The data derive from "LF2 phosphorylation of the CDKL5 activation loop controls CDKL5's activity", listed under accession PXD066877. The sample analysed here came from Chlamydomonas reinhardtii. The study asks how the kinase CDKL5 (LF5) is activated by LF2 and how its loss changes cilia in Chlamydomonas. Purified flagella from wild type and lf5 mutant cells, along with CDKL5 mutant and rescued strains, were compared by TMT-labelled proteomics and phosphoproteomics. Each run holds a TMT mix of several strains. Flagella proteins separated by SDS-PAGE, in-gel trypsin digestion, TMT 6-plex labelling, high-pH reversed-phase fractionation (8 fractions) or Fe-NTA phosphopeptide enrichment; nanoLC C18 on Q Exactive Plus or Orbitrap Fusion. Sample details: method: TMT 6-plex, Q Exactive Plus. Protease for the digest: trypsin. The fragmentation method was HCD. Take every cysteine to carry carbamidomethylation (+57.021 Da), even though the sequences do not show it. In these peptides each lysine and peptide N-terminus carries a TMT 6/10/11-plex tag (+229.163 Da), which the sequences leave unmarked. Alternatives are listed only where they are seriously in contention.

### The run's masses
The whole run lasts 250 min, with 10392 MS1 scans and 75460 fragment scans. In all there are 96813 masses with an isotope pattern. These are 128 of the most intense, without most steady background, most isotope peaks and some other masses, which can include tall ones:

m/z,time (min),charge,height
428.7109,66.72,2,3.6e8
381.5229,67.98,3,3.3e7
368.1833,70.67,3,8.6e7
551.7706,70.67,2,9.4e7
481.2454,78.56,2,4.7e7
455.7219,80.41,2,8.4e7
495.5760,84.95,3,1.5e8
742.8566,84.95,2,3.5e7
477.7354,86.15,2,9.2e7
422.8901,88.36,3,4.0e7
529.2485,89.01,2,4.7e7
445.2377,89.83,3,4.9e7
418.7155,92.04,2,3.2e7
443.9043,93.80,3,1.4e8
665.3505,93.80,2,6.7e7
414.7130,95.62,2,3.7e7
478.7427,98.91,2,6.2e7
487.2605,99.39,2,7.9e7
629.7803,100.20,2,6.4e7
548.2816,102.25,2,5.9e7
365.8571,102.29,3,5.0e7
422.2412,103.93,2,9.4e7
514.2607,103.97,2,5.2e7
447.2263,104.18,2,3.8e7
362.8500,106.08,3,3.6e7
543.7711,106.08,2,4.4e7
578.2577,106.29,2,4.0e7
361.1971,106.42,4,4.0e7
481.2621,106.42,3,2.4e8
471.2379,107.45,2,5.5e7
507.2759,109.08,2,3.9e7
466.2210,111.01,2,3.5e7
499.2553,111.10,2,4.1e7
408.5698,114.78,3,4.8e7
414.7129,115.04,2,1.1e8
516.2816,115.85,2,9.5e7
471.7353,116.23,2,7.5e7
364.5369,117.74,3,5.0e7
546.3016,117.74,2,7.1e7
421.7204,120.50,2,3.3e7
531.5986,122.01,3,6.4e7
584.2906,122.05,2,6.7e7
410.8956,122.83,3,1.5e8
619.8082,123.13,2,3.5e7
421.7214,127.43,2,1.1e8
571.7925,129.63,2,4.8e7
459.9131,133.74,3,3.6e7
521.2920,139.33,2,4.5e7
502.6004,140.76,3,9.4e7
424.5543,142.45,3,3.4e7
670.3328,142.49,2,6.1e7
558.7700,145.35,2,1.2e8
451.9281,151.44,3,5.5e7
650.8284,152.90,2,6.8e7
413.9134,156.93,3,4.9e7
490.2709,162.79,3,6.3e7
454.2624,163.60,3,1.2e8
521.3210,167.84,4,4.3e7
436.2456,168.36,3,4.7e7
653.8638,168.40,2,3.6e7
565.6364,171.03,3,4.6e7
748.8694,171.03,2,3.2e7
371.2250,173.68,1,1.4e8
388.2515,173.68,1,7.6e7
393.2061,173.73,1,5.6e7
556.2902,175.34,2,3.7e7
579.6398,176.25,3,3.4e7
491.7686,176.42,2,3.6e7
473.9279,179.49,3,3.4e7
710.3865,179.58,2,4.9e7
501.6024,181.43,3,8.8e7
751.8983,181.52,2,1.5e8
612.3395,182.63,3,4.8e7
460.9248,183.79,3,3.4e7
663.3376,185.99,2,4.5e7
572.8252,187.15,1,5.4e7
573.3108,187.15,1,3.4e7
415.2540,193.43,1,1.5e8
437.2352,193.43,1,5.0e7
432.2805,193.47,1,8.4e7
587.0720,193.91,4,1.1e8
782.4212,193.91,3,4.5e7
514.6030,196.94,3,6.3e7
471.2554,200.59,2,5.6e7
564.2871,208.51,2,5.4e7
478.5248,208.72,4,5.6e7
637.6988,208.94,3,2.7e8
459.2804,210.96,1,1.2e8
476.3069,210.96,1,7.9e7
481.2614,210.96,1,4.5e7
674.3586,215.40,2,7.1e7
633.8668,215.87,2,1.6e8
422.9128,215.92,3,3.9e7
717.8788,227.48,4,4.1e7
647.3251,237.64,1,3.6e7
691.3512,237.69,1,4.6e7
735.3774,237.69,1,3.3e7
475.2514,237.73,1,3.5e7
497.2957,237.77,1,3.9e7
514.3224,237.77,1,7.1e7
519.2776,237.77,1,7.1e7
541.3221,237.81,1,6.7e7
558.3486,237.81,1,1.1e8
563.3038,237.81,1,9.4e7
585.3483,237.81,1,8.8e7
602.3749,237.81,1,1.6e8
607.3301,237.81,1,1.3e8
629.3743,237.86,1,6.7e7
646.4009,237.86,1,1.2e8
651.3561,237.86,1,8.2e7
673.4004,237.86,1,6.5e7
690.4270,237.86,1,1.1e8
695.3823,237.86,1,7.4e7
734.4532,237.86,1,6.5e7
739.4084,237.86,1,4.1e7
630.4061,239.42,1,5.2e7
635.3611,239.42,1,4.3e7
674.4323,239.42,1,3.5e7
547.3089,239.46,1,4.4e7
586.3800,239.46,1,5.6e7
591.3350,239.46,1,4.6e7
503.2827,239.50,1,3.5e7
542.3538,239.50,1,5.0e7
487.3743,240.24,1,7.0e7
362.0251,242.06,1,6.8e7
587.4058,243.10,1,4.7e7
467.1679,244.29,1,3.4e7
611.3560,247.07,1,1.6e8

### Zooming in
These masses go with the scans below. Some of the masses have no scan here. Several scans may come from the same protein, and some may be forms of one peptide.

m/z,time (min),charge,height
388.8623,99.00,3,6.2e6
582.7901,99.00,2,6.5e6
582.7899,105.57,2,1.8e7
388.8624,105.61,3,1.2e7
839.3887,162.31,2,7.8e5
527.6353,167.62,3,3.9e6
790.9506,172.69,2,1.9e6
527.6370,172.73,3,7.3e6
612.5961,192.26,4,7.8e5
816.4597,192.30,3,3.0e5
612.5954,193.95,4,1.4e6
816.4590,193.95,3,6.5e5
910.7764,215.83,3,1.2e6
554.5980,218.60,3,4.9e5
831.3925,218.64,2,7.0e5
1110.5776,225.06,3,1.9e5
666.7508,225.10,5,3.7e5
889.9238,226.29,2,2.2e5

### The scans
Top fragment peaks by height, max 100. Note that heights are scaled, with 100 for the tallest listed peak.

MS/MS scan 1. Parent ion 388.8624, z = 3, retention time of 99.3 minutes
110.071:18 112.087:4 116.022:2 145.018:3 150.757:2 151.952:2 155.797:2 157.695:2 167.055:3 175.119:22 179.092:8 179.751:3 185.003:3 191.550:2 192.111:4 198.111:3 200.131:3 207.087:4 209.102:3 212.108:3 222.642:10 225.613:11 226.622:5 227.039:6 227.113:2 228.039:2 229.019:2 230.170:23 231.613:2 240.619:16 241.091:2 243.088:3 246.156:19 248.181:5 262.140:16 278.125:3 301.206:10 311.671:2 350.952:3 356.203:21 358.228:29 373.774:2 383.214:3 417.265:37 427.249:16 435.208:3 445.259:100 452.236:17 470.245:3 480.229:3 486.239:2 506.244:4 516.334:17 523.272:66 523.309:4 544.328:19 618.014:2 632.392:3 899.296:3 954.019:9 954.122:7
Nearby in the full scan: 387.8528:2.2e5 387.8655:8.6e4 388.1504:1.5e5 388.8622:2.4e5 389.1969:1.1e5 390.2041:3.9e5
Likeliest peptide: AGSVAS[Phospho]HAR, 0.99
From: Uncharacterized protein (CHLRE_11g468850v5, A0A2K3D882)
Explained peaks:
- 175.12: y1
- 246.16: y2
- 383.21: y3
- 192.11: y3²⁺
- 301.21: b1
- 358.23: b2
- 445.26: b3
- 544.33: b4
- 452.24: y4-H3PO4
- 226.62: y4-H3PO4²⁺
- 523.27: y5-H3PO4
- 262.14: y5-H3PO4²⁺
- 311.67: y6-H3PO4²⁺
- 427.25: b3-H2O
- 417.27: a3
- 516.33: a4
- 356.20: parent-H3PO4³⁺
- 209.10: internal HA
- 110.07: imm(H)
- 112.09: imm(R-NH3)
- 230.17: whole tag

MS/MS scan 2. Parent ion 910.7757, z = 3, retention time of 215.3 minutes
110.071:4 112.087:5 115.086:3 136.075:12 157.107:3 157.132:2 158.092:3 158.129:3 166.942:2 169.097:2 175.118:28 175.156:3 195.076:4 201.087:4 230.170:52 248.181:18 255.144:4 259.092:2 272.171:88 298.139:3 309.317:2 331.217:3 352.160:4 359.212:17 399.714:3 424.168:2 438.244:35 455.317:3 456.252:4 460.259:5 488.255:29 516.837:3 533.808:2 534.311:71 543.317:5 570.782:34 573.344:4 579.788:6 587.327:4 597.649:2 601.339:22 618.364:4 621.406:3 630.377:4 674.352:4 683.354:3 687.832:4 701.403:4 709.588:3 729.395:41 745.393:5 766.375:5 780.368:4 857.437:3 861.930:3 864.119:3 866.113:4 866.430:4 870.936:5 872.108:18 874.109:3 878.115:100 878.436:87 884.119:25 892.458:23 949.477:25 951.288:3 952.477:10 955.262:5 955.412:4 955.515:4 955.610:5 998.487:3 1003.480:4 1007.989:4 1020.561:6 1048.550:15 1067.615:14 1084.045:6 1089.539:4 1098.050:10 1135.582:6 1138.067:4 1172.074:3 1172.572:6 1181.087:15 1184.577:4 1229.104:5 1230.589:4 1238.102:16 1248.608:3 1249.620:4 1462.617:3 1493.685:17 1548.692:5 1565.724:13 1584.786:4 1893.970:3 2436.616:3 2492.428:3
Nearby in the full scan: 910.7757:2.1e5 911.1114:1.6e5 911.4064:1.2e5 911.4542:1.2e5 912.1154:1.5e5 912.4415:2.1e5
Likeliest peptide: EELQYGVSNSNDGTNKPS[Phospho]PR, 0.95
From: Uncharacterized protein (CHLRE_11g468850v5, A0A2K3D882)
Explained peaks:
- 175.12: y1
- 272.17: y2
- 359.21: b1
- 488.26: b2
- 601.34: b3
- 729.40: b4
- 892.46: b5
- 949.48: b6
- 1048.55: b7
- 1135.58: b8
- 1249.62: b9
- 1565.72: b12
- 1098.05: b16²⁺
- 157.11: y1-H2O
- 158.09: y1-NH3
- 255.14: y2-NH3
- 438.24: y4-H3PO4
- 1067.62: y8-H3PO4
- 534.31: y8-H3PO4²⁺
- 1584.79: y13-H3PO4
- 870.94: y15-H3PO4²⁺
- 952.48: y16-H3PO4²⁺
- 1548.69: b12-NH3
- 1089.54: b16-NH3²⁺
- 1138.07: b17-NH3²⁺
- 1181.09: b18-H3PO4²⁺
- 331.22: a1
- 460.26: a2
- 573.34: a3
- 701.40: a4
- 1020.56: a7
- 878.12: parent-H3PO4³⁺
- 455.32: internal KP
- 630.38: internal GTNK
- 112.09: imm(R-NH3)
- 136.08: imm(Y)
- 230.17: whole tag

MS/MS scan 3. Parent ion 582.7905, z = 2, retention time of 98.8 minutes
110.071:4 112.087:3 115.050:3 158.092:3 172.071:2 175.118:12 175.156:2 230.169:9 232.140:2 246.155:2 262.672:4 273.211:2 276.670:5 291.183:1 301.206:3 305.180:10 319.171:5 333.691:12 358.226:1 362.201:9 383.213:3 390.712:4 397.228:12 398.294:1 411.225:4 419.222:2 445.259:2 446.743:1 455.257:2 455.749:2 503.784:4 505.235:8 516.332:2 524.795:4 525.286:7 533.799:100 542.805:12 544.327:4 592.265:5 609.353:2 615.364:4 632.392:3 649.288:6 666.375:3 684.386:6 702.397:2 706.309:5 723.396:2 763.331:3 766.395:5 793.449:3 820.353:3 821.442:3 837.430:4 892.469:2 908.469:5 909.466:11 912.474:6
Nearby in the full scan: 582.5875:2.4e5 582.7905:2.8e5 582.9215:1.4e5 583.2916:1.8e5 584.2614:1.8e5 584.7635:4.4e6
The same neutral mass as scan 1, in a different charge state. Shared peaks include that scan's b1, b2, b3, b4, y1, y2 and y3.
Likeliest peptide: AGSVAS[Phospho]HAR, 0.99
From: Uncharacterized protein (CHLRE_11g468850v5, A0A2K3D882)
Explained peaks:
- 175.12: y1
- 246.16: y2
- 383.21: y3
- 301.21: b1
- 358.23: b2
- 445.26: b3
- 544.33: b4
- 615.36: b5
- 158.09: y1-NH3
- 766.40: y8-H3PO4
- 684.39: b6-H3PO4
- 821.44: b7-H3PO4
- 411.23: b7-H3PO4²⁺
- 446.74: b8-H3PO4²⁺
- 273.21: a1
- 516.33: a4
- 533.80: parent-H3PO4²⁺
- 110.07: imm(H)
- 112.09: imm(R-NH3)
- 230.17: whole tag

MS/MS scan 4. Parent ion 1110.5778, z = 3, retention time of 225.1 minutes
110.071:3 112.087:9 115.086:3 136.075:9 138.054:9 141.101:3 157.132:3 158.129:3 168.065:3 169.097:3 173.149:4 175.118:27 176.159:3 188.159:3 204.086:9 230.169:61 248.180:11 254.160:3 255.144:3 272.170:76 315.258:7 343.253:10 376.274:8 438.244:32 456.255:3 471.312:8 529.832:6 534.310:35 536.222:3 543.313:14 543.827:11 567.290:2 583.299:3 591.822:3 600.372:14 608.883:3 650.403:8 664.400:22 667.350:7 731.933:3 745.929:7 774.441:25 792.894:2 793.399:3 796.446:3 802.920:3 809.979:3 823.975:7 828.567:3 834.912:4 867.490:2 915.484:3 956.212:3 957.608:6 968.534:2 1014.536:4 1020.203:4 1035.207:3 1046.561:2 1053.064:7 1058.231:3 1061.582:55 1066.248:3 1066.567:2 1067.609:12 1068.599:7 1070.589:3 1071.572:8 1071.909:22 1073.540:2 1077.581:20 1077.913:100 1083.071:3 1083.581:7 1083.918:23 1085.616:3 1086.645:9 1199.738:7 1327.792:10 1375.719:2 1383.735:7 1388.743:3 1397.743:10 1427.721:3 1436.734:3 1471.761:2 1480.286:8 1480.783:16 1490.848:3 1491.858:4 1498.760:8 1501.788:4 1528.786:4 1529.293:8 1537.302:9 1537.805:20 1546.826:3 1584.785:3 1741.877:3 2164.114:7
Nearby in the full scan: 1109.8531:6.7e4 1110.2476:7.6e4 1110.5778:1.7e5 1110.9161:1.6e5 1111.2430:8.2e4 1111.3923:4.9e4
Likeliest peptide: IQKEELQYGVSNSNDGTNKPS[Phospho]PR isolated at M+1, 0.90
From: Uncharacterized protein (CHLRE_11g468850v5, A0A2K3D882)
Explained peaks:
- 175.12: y1
- 272.17: y2
- 536.22: y4
- 583.30: y8²⁺
- 343.25: b1
- 471.31: b2
- 828.57: b3
- 957.61: b4
- 1086.65: b5
- 543.83: b5²⁺
- 1199.74: b6
- 600.37: b6²⁺
- 1327.79: b7
- 664.40: b7²⁺
- 1490.85: b8
- 745.93: b8²⁺
- 774.44: b9²⁺
- 823.98: b10²⁺
- 867.49: b11²⁺
- 2164.11: b15
- 254.16: y2-H2O
- 255.14: y2-NH3
- 438.24: y4-H3PO4
- 1067.61: y8-H3PO4
- 534.31: y8-H3PO4²⁺
- 591.82: y9-H3PO4²⁺
- 1584.79: y13-H3PO4
- 792.89: y13-H3PO4²⁺
- 1388.74: b19-NH3²⁺
- 1480.29: b21-H3PO4²⁺
- 315.26: a1
- 1077.58: parent-H3PO4³⁺
- 112.09: imm(R-NH3)
- 136.08: imm(Y)
- 230.17: whole tag
- 793.40: y13-H3PO4²⁺ M+1
- 1077.91: parent-H3PO4³⁺ M+1
- 1480.78: b21-H3PO4²⁺ M+1
- 1491.86: b8 M+1

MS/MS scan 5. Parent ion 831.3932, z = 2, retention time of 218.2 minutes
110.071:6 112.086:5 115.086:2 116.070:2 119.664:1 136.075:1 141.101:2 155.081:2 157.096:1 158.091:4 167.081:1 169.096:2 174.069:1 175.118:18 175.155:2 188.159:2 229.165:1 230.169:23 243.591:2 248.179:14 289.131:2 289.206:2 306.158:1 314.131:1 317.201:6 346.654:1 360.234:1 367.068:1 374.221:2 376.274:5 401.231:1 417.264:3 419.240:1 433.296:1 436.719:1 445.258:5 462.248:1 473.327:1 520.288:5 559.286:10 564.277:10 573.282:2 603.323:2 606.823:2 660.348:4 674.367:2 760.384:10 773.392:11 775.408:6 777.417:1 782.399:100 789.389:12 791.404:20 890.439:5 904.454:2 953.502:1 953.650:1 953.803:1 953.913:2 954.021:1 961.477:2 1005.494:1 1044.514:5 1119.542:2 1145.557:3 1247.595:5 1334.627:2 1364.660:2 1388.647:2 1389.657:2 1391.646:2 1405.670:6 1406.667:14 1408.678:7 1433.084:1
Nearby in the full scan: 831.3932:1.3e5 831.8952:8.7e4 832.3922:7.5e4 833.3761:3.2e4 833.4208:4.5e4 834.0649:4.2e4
Likeliest peptide: SGANTETAT[Phospho]TLMR, 0.98
From: Uncharacterized protein (CHLRE_11g468850v5, A0A2K3D882)
Explained peaks:
- 175.12: y1
- 306.16: y2
- 419.24: y3
- 520.29: y4
- 317.20: b1
- 374.22: b2
- 445.26: b3
- 660.35: b5
- 789.39: b6
- 890.44: b7
- 961.48: b8
- 158.09: y1-NH3
- 289.13: y2-NH3
- 401.23: y3-H2O
- 603.32: y5-H3PO4
- 674.37: y6-H3PO4
- 775.41: y7-H3PO4
- 904.45: y8-H3PO4
- 1005.49: y9-H3PO4
- 1119.54: y10-H3PO4
- 1247.60: y12-H3PO4
- 1044.51: b9-H3PO4
- 1145.56: b10-H3PO4
- 289.21: a1
- 417.26: a3
- 782.40: parent-H3PO4²⁺
- 112.09: imm(R-NH3)
- 230.17: whole tag

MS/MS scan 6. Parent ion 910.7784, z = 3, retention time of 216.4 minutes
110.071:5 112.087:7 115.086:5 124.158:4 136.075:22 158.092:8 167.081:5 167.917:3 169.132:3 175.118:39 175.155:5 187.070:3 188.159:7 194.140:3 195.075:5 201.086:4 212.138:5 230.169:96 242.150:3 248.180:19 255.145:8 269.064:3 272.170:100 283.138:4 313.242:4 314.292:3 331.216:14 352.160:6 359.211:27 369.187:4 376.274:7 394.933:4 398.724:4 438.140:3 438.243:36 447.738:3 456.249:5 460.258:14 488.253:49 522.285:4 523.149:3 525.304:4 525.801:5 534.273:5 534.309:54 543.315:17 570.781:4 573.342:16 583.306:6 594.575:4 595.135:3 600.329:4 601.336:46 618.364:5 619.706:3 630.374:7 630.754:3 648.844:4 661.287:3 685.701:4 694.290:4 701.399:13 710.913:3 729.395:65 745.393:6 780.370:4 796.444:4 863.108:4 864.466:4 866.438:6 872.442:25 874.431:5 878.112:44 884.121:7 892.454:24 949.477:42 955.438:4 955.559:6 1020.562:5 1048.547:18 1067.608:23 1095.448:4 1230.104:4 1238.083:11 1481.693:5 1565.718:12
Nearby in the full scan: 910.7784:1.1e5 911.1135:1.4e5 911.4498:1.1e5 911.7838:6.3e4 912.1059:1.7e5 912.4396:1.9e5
Same precursor as scan 2. Recurring here: that scan's b3, b4, b5, b6, b7, b12, y1 and y2.
Likeliest peptide: EELQYGVSNSNDGTNKPS[Phospho]PR, 0.85 or EELQYGVSNSNDGT[Phospho]NKPSPR, 0.15
The site of the modification is ambiguous.
From: Uncharacterized protein (CHLRE_11g468850v5, A0A2K3D882)
Explained peaks (best match):
- 175.12: y1
- 272.17: y2
- 1481.69: y11
- 359.21: b1
- 488.25: b2
- 601.34: b3
- 729.40: b4
- 892.45: b5
- 949.48: b6
- 1048.55: b7
- 1565.72: b12
- 158.09: y1-NH3
- 255.15: y2-NH3
- 438.24: y4-H3PO4
- 1067.61: y8-H3PO4
- 534.31: y8-H3PO4²⁺
- 648.84: y10-H3PO4²⁺
- 331.22: a1
- 460.26: a2
- 573.34: a3
- 701.40: a4
- 864.47: a5
- 878.11: parent-H3PO4³⁺
- 242.15: internal LQ
- 630.37: internal GTNK
- 112.09: imm(R-NH3)
- 136.08: imm(Y)
- 230.17: whole tag

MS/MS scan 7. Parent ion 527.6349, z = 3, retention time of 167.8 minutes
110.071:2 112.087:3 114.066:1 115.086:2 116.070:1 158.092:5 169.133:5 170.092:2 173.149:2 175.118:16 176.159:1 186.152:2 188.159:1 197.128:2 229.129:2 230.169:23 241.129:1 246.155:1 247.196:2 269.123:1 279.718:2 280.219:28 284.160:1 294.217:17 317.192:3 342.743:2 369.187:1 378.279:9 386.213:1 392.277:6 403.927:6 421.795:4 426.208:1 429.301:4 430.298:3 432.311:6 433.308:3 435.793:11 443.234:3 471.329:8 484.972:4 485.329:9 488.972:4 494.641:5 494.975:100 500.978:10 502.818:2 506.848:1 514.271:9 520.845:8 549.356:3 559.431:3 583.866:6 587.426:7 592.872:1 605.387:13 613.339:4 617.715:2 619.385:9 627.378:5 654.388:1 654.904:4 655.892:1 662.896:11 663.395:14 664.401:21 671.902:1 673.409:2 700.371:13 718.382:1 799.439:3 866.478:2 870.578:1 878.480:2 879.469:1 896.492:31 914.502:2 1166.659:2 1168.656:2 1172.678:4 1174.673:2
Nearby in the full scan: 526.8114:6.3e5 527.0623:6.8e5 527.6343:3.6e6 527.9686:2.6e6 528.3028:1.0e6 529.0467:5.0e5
Likeliest peptide: KPVSVAGS[Phospho]AAR, 0.99
From: Uncharacterized protein (CHLRE_11g468850v5, A0A2K3D882)
Explained peaks:
- 175.12: y1
- 246.16: y2
- 317.19: y3
- 587.43: b1
- 294.22: b1²⁺
- 342.74: b2²⁺
- 392.28: b3²⁺
- 870.58: b4
- 435.79: b4²⁺
- 485.33: b5²⁺
- 520.85: b6²⁺
- 549.36: b7²⁺
- 158.09: y1-NH3
- 229.13: y2-NH3
- 386.21: y4-H3PO4
- 443.23: y5-H3PO4
- 514.27: y6-H3PO4
- 613.34: y7-H3PO4
- 700.37: y8-H3PO4
- 799.44: y9-H3PO4
- 896.49: y10-H3PO4
- 583.87: b8-H3PO4²⁺
- 619.39: b9-H3PO4²⁺
- 654.90: b10-H3PO4²⁺
- 559.43: a1
- 494.98: parent-H3PO4³⁺
- 169.13: internal PV-CO
- 197.13: internal PV
- 284.16: internal PVS
- 112.09: imm(R-NH3)
- 230.17: whole tag

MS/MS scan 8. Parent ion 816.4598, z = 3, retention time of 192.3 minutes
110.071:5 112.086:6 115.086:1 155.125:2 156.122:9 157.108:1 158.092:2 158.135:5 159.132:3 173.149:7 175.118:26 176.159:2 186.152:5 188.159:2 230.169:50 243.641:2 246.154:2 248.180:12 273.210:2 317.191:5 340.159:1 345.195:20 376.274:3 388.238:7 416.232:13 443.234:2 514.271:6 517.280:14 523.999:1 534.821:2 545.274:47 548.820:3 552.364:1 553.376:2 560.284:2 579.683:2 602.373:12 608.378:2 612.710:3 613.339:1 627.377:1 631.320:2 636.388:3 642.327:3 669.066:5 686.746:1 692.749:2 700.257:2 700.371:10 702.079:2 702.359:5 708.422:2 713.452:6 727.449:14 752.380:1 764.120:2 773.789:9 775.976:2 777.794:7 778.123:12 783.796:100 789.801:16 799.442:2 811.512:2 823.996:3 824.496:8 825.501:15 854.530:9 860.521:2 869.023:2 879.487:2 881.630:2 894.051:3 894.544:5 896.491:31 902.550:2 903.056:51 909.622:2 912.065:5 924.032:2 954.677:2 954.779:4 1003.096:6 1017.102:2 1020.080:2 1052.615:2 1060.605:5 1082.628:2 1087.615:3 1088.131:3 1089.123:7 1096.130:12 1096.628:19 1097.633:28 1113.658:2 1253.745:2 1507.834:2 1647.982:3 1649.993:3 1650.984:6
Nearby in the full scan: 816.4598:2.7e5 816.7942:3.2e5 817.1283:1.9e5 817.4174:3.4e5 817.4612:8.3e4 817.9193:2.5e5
Relative to scan 7, this peptide measures about 866.47 Da heavier. The peaks in common include scan 7's y1, y2 and y3. Moved by the same mass, divided by the ion's charge: that scan's b1²⁺ to 727.45 (b7²⁺ here), b2²⁺ to 775.98 (b8²⁺ here), b3²⁺ to 825.50 (b9²⁺ here), b4²⁺ to 869.02 (b10²⁺ here).
Likeliest peptide: DAEPPKKPVSVAGS[Phospho]AAR, 0.99
From: Uncharacterized protein (CHLRE_11g468850v5, A0A2K3D882)
Explained peaks:
- 175.12: y1
- 246.15: y2
- 317.19: y3
- 345.20: b1
- 416.23: b2
- 545.27: b3
- 642.33: b4
- 1096.63: b6
- 548.82: b6²⁺
- 727.45: b7²⁺
- 775.98: b8²⁺
- 825.50: b9²⁺
- 869.02: b10²⁺
- 157.11: y1-H2O
- 158.09: y1-NH3
- 443.23: y5-H3PO4
- 514.27: y6-H3PO4
- 613.34: y7-H3PO4
- 700.37: y8-H3PO4
- 799.44: y9-H3PO4
- 896.49: y10-H3PO4
- 1253.75: y11-H3PO4
- 627.38: y11-H3PO4²⁺
- 854.53: y13-H3PO4²⁺
- 903.06: y14-H3PO4²⁺
- 1003.10: y16-H3PO4²⁺
- 1017.10: b14-H3PO4²⁺
- 1052.62: b15-H3PO4²⁺
- 1088.13: b16-H3PO4²⁺
- 388.24: a2
- 517.28: a3
- 783.80: parent-H3PO4³⁺
- 552.36: internal PPK
- 909.62: internal PPKK
- 112.09: imm(R-NH3)
- 230.17: whole tag

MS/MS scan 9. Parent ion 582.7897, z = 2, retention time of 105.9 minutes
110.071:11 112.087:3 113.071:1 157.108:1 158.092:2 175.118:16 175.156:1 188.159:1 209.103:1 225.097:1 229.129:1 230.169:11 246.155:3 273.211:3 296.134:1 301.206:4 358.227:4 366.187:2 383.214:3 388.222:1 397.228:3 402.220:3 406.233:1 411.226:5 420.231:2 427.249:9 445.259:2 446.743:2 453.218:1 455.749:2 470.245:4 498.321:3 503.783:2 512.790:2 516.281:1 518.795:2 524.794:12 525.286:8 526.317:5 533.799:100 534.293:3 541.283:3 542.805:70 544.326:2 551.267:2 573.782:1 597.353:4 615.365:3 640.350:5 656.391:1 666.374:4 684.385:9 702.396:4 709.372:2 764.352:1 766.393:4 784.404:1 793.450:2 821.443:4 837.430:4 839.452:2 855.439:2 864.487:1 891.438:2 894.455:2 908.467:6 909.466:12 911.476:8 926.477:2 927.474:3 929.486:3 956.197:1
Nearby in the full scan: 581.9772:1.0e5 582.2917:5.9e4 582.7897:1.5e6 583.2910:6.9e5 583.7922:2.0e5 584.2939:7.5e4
Same neutral mass as scan 1, at another charge, but 7 min later. A modification may sit on another residue here, which would move the fragments between the two sites. Recurring here: that scan's b1, b2, y1, y2 and y3.
Likeliest peptide: AGS[Phospho]VASHAR, 0.99
From: Uncharacterized protein (CHLRE_11g468850v5, A0A2K3D882)
Explained peaks:
- 175.12: y1
- 246.16: y2
- 383.21: y3
- 470.25: y4
- 541.28: y5
- 640.35: y6
- 301.21: b1
- 358.23: b2
- 157.11: y1-H2O
- 158.09: y1-NH3
- 229.13: y2-NH3
- 366.19: y3-NH3
- 453.22: y4-NH3
- 709.37: y7-H3PO4
- 766.39: y8-H3PO4
- 427.25: b3-H3PO4
- 526.32: b4-H3PO4
- 597.35: b5-H3PO4
- 684.39: b6-H3PO4
- 764.35: b6-H2O
- 821.44: b7-H3PO4
- 411.23: b7-H3PO4²⁺
- 446.74: b8-H3PO4²⁺
- 273.21: a1
- 533.80: parent-H3PO4²⁺
- 573.78: parent-H2O²⁺
- 209.10: internal HA
- 225.10: internal SH
- 296.13: internal ASH
- 110.07: imm(H)
- 112.09: imm(R-NH3)
- 230.17: whole tag

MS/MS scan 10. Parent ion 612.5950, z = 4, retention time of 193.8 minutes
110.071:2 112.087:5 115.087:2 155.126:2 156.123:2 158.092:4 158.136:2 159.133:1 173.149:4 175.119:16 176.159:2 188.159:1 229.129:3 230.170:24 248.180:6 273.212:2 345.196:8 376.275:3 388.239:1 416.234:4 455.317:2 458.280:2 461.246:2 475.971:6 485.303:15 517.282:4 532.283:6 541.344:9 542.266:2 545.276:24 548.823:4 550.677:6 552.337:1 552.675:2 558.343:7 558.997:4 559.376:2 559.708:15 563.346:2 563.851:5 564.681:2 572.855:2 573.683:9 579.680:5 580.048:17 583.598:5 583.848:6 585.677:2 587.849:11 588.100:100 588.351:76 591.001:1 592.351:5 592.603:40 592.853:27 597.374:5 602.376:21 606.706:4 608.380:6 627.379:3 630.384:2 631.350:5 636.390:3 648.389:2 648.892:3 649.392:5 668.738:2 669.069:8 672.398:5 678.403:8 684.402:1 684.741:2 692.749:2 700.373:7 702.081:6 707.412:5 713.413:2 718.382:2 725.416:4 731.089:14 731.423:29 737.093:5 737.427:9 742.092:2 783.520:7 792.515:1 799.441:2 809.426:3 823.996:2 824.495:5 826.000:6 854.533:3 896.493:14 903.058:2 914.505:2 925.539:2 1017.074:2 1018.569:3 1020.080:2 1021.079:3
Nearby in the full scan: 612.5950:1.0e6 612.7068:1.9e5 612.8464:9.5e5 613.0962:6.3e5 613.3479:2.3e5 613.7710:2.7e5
The same neutral mass as scan 8, at another charge, but 2 min later. A modification may sit on another residue here, which would move the fragments between the two sites. The peaks in common include that scan's b1, b2, b3, b6²⁺ and y1.
Likeliest peptide: DAEPPKKPVS[Phospho]VAGSAAR, 0.99
From: Uncharacterized protein (CHLRE_11g468850v5, A0A2K3D882)
Explained peaks:
- 175.12: y1
- 461.25: y5
- 532.28: y6
- 631.35: y7
- 345.20: b1
- 416.23: b2
- 545.28: b3
- 548.82: b6²⁺
- 485.30: b7³⁺
- 550.68: b9³⁺
- 158.09: y1-NH3
- 229.13: y2-NH3
- 700.37: y8-H3PO4
- 799.44: y9-H3PO4
- 896.49: y10-H3PO4
- 627.38: y11-H3PO4²⁺
- 854.53: y13-H3PO4²⁺
- 903.06: y14-H3PO4²⁺
- 388.24: a2
- 517.28: a3
- 588.10: parent-H3PO4⁴⁺
- 112.09: imm(R-NH3)
- 230.17: whole tag
- 588.35: parent-H3PO4⁴⁺ M+1

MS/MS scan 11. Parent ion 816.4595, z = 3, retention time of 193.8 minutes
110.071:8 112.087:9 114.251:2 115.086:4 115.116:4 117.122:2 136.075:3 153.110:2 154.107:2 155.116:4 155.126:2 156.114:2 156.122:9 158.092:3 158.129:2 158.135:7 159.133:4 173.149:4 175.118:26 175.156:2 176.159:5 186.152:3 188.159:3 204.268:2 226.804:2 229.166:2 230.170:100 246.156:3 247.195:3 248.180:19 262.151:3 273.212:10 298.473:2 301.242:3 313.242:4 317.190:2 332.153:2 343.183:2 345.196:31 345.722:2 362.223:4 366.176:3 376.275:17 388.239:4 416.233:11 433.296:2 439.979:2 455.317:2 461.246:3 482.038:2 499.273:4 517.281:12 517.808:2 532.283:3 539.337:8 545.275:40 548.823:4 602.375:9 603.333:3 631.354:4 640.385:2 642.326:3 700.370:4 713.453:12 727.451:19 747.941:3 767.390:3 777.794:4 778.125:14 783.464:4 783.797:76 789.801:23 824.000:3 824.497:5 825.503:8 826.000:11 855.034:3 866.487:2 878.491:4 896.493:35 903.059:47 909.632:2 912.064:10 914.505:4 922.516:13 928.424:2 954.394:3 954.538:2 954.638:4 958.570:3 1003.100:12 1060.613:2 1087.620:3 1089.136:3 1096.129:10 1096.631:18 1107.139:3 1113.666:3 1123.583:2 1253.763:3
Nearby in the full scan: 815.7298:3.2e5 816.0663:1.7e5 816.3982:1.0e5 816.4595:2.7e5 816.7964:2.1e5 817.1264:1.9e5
The same precursor as scan 8. A modification may sit on another residue here, which would move the fragments between the two sites. The peaks in common include scan 8's b3, b4, b6, b6²⁺, b7²⁺, y1, y2 and y3.
Likeliest peptide: DAEPPKKPVS[Phospho]VAGSAAR, 0.99
From: Uncharacterized protein (CHLRE_11g468850v5, A0A2K3D882)
Explained peaks:
- 175.12: y1
- 246.16: y2
- 317.19: y3
- 461.25: y5
- 532.28: y6
- 631.35: y7
- 345.20: b1
- 416.23: b2
- 545.28: b3
- 642.33: b4
- 1096.63: b6
- 548.82: b6²⁺
- 727.45: b7²⁺
- 158.09: y1-NH3
- 700.37: y8-H3PO4
- 896.49: y10-H3PO4
- 903.06: y14-H3PO4²⁺
- 1003.10: y16-H3PO4²⁺
- 388.24: a2
- 517.28: a3
- 783.80: parent-H3PO4³⁺
- 455.32: internal PK
- 909.63: internal PPKK
- 112.09: imm(R-NH3)
- 230.17: whole tag

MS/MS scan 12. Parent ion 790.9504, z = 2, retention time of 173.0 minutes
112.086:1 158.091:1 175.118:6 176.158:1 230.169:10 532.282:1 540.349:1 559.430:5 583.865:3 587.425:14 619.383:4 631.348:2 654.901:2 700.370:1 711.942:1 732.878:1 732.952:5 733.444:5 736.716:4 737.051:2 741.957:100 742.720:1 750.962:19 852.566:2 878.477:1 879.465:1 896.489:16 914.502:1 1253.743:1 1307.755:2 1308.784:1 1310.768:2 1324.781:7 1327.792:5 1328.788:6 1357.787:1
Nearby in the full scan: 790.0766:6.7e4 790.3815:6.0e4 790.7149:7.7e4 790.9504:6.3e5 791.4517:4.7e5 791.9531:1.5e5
Against scan 10, the neutral mass is about 866.46 Da lighter. The peaks in common include that scan's y1, y6 and y7.
Likeliest peptide: KPVS[Phospho]VAGSAAR, 0.99
From: Uncharacterized protein (CHLRE_11g468850v5, A0A2K3D882)
Explained peaks:
- 175.12: y1
- 532.28: y6
- 631.35: y7
- 587.43: b1
- 158.09: y1-NH3
- 700.37: y8-H3PO4
- 896.49: y10-H3PO4
- 852.57: b4-H3PO4
- 540.35: b7-H3PO4²⁺
- 583.87: b8-H3PO4²⁺
- 619.38: b9-H3PO4²⁺
- 1308.78: b10-H3PO4
- 654.90: b10-H3PO4²⁺
- 559.43: a1
- 741.96: parent-H3PO4²⁺
- 112.09: imm(R-NH3)
- 230.17: whole tag

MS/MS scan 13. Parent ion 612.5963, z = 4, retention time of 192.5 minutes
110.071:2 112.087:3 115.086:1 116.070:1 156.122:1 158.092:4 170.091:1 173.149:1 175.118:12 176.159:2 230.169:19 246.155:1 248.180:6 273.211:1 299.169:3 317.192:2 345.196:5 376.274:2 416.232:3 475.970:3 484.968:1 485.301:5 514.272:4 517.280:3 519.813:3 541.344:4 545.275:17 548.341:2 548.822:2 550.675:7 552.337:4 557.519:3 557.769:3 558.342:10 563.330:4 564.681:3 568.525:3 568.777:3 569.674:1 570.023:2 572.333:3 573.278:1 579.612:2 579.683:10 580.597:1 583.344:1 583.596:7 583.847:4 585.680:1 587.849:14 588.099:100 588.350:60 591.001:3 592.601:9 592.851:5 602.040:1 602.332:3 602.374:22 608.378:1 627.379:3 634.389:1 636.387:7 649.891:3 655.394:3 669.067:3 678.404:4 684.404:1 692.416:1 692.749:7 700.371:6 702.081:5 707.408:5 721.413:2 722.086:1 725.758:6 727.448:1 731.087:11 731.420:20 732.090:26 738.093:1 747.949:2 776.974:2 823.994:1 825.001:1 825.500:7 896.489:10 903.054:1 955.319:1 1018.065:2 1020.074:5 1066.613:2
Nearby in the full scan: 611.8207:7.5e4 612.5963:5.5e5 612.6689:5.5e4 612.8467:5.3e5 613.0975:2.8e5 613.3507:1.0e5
Same neutral mass as scan 11, at another charge. A modification may sit on another residue here, which would move the fragments between the two sites. The peaks in common include that scan's b1, b2, b3, b6²⁺, b7²⁺, y1, y2 and y3.
Likeliest peptide: DAEPPKKPVSVAGS[Phospho]AAR, 0.80 or DAEPPKKPVS[Phospho]VAGSAAR, 0.15
The site of the modification is ambiguous.
From: Uncharacterized protein (CHLRE_11g468850v5, A0A2K3D882)
Explained peaks (best match):
- 175.12: y1
- 246.16: y2
- 317.19: y3
- 345.20: b1
- 416.23: b2
- 545.28: b3
- 548.82: b6²⁺
- 727.45: b7²⁺
- 485.30: b7³⁺
- 550.68: b9³⁺
- 579.68: b10³⁺
- 636.39: b12³⁺
- 655.39: b13³⁺
- 158.09: y1-NH3
- 514.27: y6-H3PO4
- 700.37: y8-H3PO4
- 896.49: y10-H3PO4
- 627.38: y11-H3PO4²⁺
- 903.05: y14-H3PO4²⁺
- 517.28: a3
- 588.10: parent-H3PO4⁴⁺
- 112.09: imm(R-NH3)
- 230.17: whole tag
- 588.35: parent-H3PO4⁴⁺ M+1

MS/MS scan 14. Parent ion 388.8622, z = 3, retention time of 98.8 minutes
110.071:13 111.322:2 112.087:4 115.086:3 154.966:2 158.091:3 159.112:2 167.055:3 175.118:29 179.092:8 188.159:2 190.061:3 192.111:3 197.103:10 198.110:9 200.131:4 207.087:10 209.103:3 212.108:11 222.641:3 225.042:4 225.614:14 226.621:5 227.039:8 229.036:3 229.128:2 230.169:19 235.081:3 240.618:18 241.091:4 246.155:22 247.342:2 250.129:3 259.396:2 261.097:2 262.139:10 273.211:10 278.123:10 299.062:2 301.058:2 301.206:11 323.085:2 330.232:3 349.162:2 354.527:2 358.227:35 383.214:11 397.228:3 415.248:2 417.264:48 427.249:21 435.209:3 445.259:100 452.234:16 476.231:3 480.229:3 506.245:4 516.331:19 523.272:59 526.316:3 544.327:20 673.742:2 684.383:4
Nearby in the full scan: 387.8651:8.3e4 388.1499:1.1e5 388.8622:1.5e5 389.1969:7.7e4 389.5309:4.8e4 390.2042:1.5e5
Same neutral mass as scan 9, in a different charge state, but 7 min earlier. A modification may sit on another residue here, which would move the fragments between the two sites. Recurring here: scan 9's b1, b2, y1, y2 and y3.
Likeliest peptide: AGSVAS[Phospho]HAR, 0.99
From: Uncharacterized protein (CHLRE_11g468850v5, A0A2K3D882)
Explained peaks:
- 175.12: y1
- 246.16: y2
- 383.21: y3
- 192.11: y3²⁺
- 301.21: b1
- 358.23: b2
- 445.26: b3
- 544.33: b4
- 158.09: y1-NH3
- 229.13: y2-NH3
- 452.23: y4-H3PO4
- 226.62: y4-H3PO4²⁺
- 523.27: y5-H3PO4
- 262.14: y5-H3PO4²⁺
- 427.25: b3-H2O
- 526.32: b4-H2O
- 684.38: b6-H3PO4
- 273.21: a1
- 330.23: a2
- 417.26: a3
- 516.33: a4
- 209.10: internal HA
- 110.07: imm(H)
- 112.09: imm(R-NH3)
- 230.17: whole tag

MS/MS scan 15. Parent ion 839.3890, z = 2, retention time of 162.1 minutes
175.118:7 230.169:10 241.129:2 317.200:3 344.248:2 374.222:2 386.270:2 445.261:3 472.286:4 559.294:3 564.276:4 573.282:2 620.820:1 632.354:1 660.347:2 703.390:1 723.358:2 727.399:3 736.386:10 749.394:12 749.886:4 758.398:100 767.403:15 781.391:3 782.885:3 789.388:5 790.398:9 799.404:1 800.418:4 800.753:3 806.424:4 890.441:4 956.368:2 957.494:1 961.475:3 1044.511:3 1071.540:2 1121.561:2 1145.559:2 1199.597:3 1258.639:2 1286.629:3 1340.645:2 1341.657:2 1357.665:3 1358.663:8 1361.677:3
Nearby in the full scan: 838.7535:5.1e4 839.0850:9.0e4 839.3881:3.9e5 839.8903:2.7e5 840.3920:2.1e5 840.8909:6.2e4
Compared with scan 5, the neutral mass is about 15.99 Da heavier. Recurring here: that scan's b1, b2, b3, b5, b6, b7, b8 and y1.
Likeliest peptide: SGANTETAT[Phospho]TLM[Oxidation]R, 0.80 or SGANTETATT[Phospho]LM[Oxidation]R, 0.20
The site of the modification is ambiguous.
From: Uncharacterized protein (CHLRE_11g468850v5, A0A2K3D882)
Explained peaks (best match):
- 175.12: y1
- 317.20: b1
- 374.22: b2
- 445.26: b3
- 559.29: b4
- 660.35: b5
- 789.39: b6
- 890.44: b7
- 961.48: b8
- 472.29: y4-CH4SO
- 1044.51: b9-H3PO4
- 1145.56: b10-H3PO4
- 1258.64: b11-H3PO4
- 632.35: a5
- 790.40: parent-H3PO4²⁺
- 230.17: whole tag

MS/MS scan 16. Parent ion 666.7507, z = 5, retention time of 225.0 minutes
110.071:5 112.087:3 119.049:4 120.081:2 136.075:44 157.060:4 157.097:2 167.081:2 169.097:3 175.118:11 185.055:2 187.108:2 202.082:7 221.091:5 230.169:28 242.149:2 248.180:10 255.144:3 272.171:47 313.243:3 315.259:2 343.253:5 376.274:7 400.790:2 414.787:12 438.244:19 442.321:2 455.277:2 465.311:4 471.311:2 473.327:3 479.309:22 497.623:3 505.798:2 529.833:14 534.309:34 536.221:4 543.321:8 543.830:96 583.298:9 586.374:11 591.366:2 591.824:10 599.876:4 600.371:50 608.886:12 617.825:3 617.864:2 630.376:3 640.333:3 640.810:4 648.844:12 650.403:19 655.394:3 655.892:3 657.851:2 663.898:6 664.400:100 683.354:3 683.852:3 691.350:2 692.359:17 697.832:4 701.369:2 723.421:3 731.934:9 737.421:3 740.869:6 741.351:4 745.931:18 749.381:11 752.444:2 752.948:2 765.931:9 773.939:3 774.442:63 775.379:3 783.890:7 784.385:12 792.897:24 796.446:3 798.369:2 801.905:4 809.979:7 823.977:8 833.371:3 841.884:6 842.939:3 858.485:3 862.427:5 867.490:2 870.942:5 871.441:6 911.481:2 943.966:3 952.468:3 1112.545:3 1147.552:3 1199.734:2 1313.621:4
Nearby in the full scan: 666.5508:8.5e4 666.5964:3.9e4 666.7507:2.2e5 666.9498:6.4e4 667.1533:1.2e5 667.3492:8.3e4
Likeliest peptide: IQKEELQYGVSNSNDGTNKPS[Phospho]PR isolated at M+1, 0.99
From: Uncharacterized protein (CHLRE_11g468850v5, A0A2K3D882)
Explained peaks:
- 175.12: y1
- 272.17: y2
- 536.22: y4
- 583.30: y8²⁺
- 640.81: y9²⁺
- 697.83: y10²⁺
- 741.35: y11²⁺
- 798.37: y12²⁺
- 841.88: y13²⁺
- 343.25: b1
- 471.31: b2
- 414.79: b3²⁺
- 479.31: b4²⁺
- 543.83: b5²⁺
- 1199.73: b6
- 600.37: b6²⁺
- 664.40: b7²⁺
- 745.93: b8²⁺
- 774.44: b9²⁺
- 823.98: b10²⁺
- 867.49: b11²⁺
- 255.14: y2-NH3
- 438.24: y4-H3PO4
- 455.28: y6-H3PO4²⁺
- 505.80: y7-H3PO4²⁺
- 534.31: y8-H3PO4²⁺
- 591.82: y9-H3PO4²⁺
- 648.84: y10-H3PO4²⁺
- 692.36: y11-H3PO4²⁺
- 749.38: y12-H3PO4²⁺
- 792.90: y13-H3PO4²⁺
- 833.37: y13-NH3²⁺
- 870.94: y15-H3PO4²⁺
- 952.47: y16-H3PO4²⁺
- 591.37: b6-H2O²⁺
- 655.39: b7-H2O²⁺
- 655.89: b7-NH3²⁺
- 737.42: b8-NH3²⁺
- 765.93: b9-NH3²⁺
- 858.49: b11-H2O²⁺
- 315.26: a1
- 157.10: internal GV
- 169.10: internal VS-H2O
- 187.11: internal VS
- 202.08: internal SN
- 221.09: internal YG
- 242.15: internal LQ
- 630.38: internal GTNK
- 112.09: imm(R-NH3)
- 136.08: imm(Y)
- 230.17: whole tag
- 871.44: y15-H3PO4²⁺ M+1

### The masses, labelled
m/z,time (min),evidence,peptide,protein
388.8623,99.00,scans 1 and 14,AGSVAS[Phospho]HAR,Uncharacterized protein (A0A2K3D882)
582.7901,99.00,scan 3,AGSVAS[Phospho]HAR,Uncharacterized protein (A0A2K3D882)
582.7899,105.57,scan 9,AGS[Phospho]VASHAR,Uncharacterized protein (A0A2K3D882)
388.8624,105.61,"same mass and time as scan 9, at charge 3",AGS[Phospho]VASHAR,Uncharacterized protein (A0A2K3D882)
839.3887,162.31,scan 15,SGANTETAT[Phospho]TLM[Oxidation]R (site uncertain),Uncharacterized protein (A0A2K3D882)
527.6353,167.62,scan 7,KPVSVAGS[Phospho]AAR,Uncharacterized protein (A0A2K3D882)
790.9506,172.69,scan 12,KPVS[Phospho]VAGSAAR,Uncharacterized protein (A0A2K3D882)
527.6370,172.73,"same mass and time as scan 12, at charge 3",KPVS[Phospho]VAGSAAR,Uncharacterized protein (A0A2K3D882)
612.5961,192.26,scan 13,DAEPPKKPVSVAGS[Phospho]AAR (site uncertain),Uncharacterized protein (A0A2K3D882)
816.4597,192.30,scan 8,DAEPPKKPVSVAGS[Phospho]AAR,Uncharacterized protein (A0A2K3D882)
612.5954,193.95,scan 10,DAEPPKKPVS[Phospho]VAGSAAR,Uncharacterized protein (A0A2K3D882)
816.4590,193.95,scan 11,DAEPPKKPVS[Phospho]VAGSAAR,Uncharacterized protein (A0A2K3D882)
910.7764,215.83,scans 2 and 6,EELQYGVSNSNDGTNKPS[Phospho]PR,Uncharacterized protein (A0A2K3D882)
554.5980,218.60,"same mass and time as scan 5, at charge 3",SGANTETAT[Phospho]TLMR,Uncharacterized protein (A0A2K3D882)
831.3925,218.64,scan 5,SGANTETAT[Phospho]TLMR,Uncharacterized protein (A0A2K3D882)
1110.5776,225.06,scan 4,IQKEELQYGVSNSNDGTNKPS[Phospho]PR isolated at M+1,Uncharacterized protein (A0A2K3D882)
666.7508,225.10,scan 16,IQKEELQYGVSNSNDGTNKPS[Phospho]PR isolated at M+1,Uncharacterized protein (A0A2K3D882)
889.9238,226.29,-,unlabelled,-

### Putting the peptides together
- Scans 1, 2, 3, 4, 5, 6, 7, 8, 9, 10, 11, 12, 13, 14, 15 and 16: 6 peptides of Uncharacterized protein (CHLRE_11g468850v5, A0A2K3D882). These scans cover residues 14-36, 73-89 and 93-114 of its 150 residues.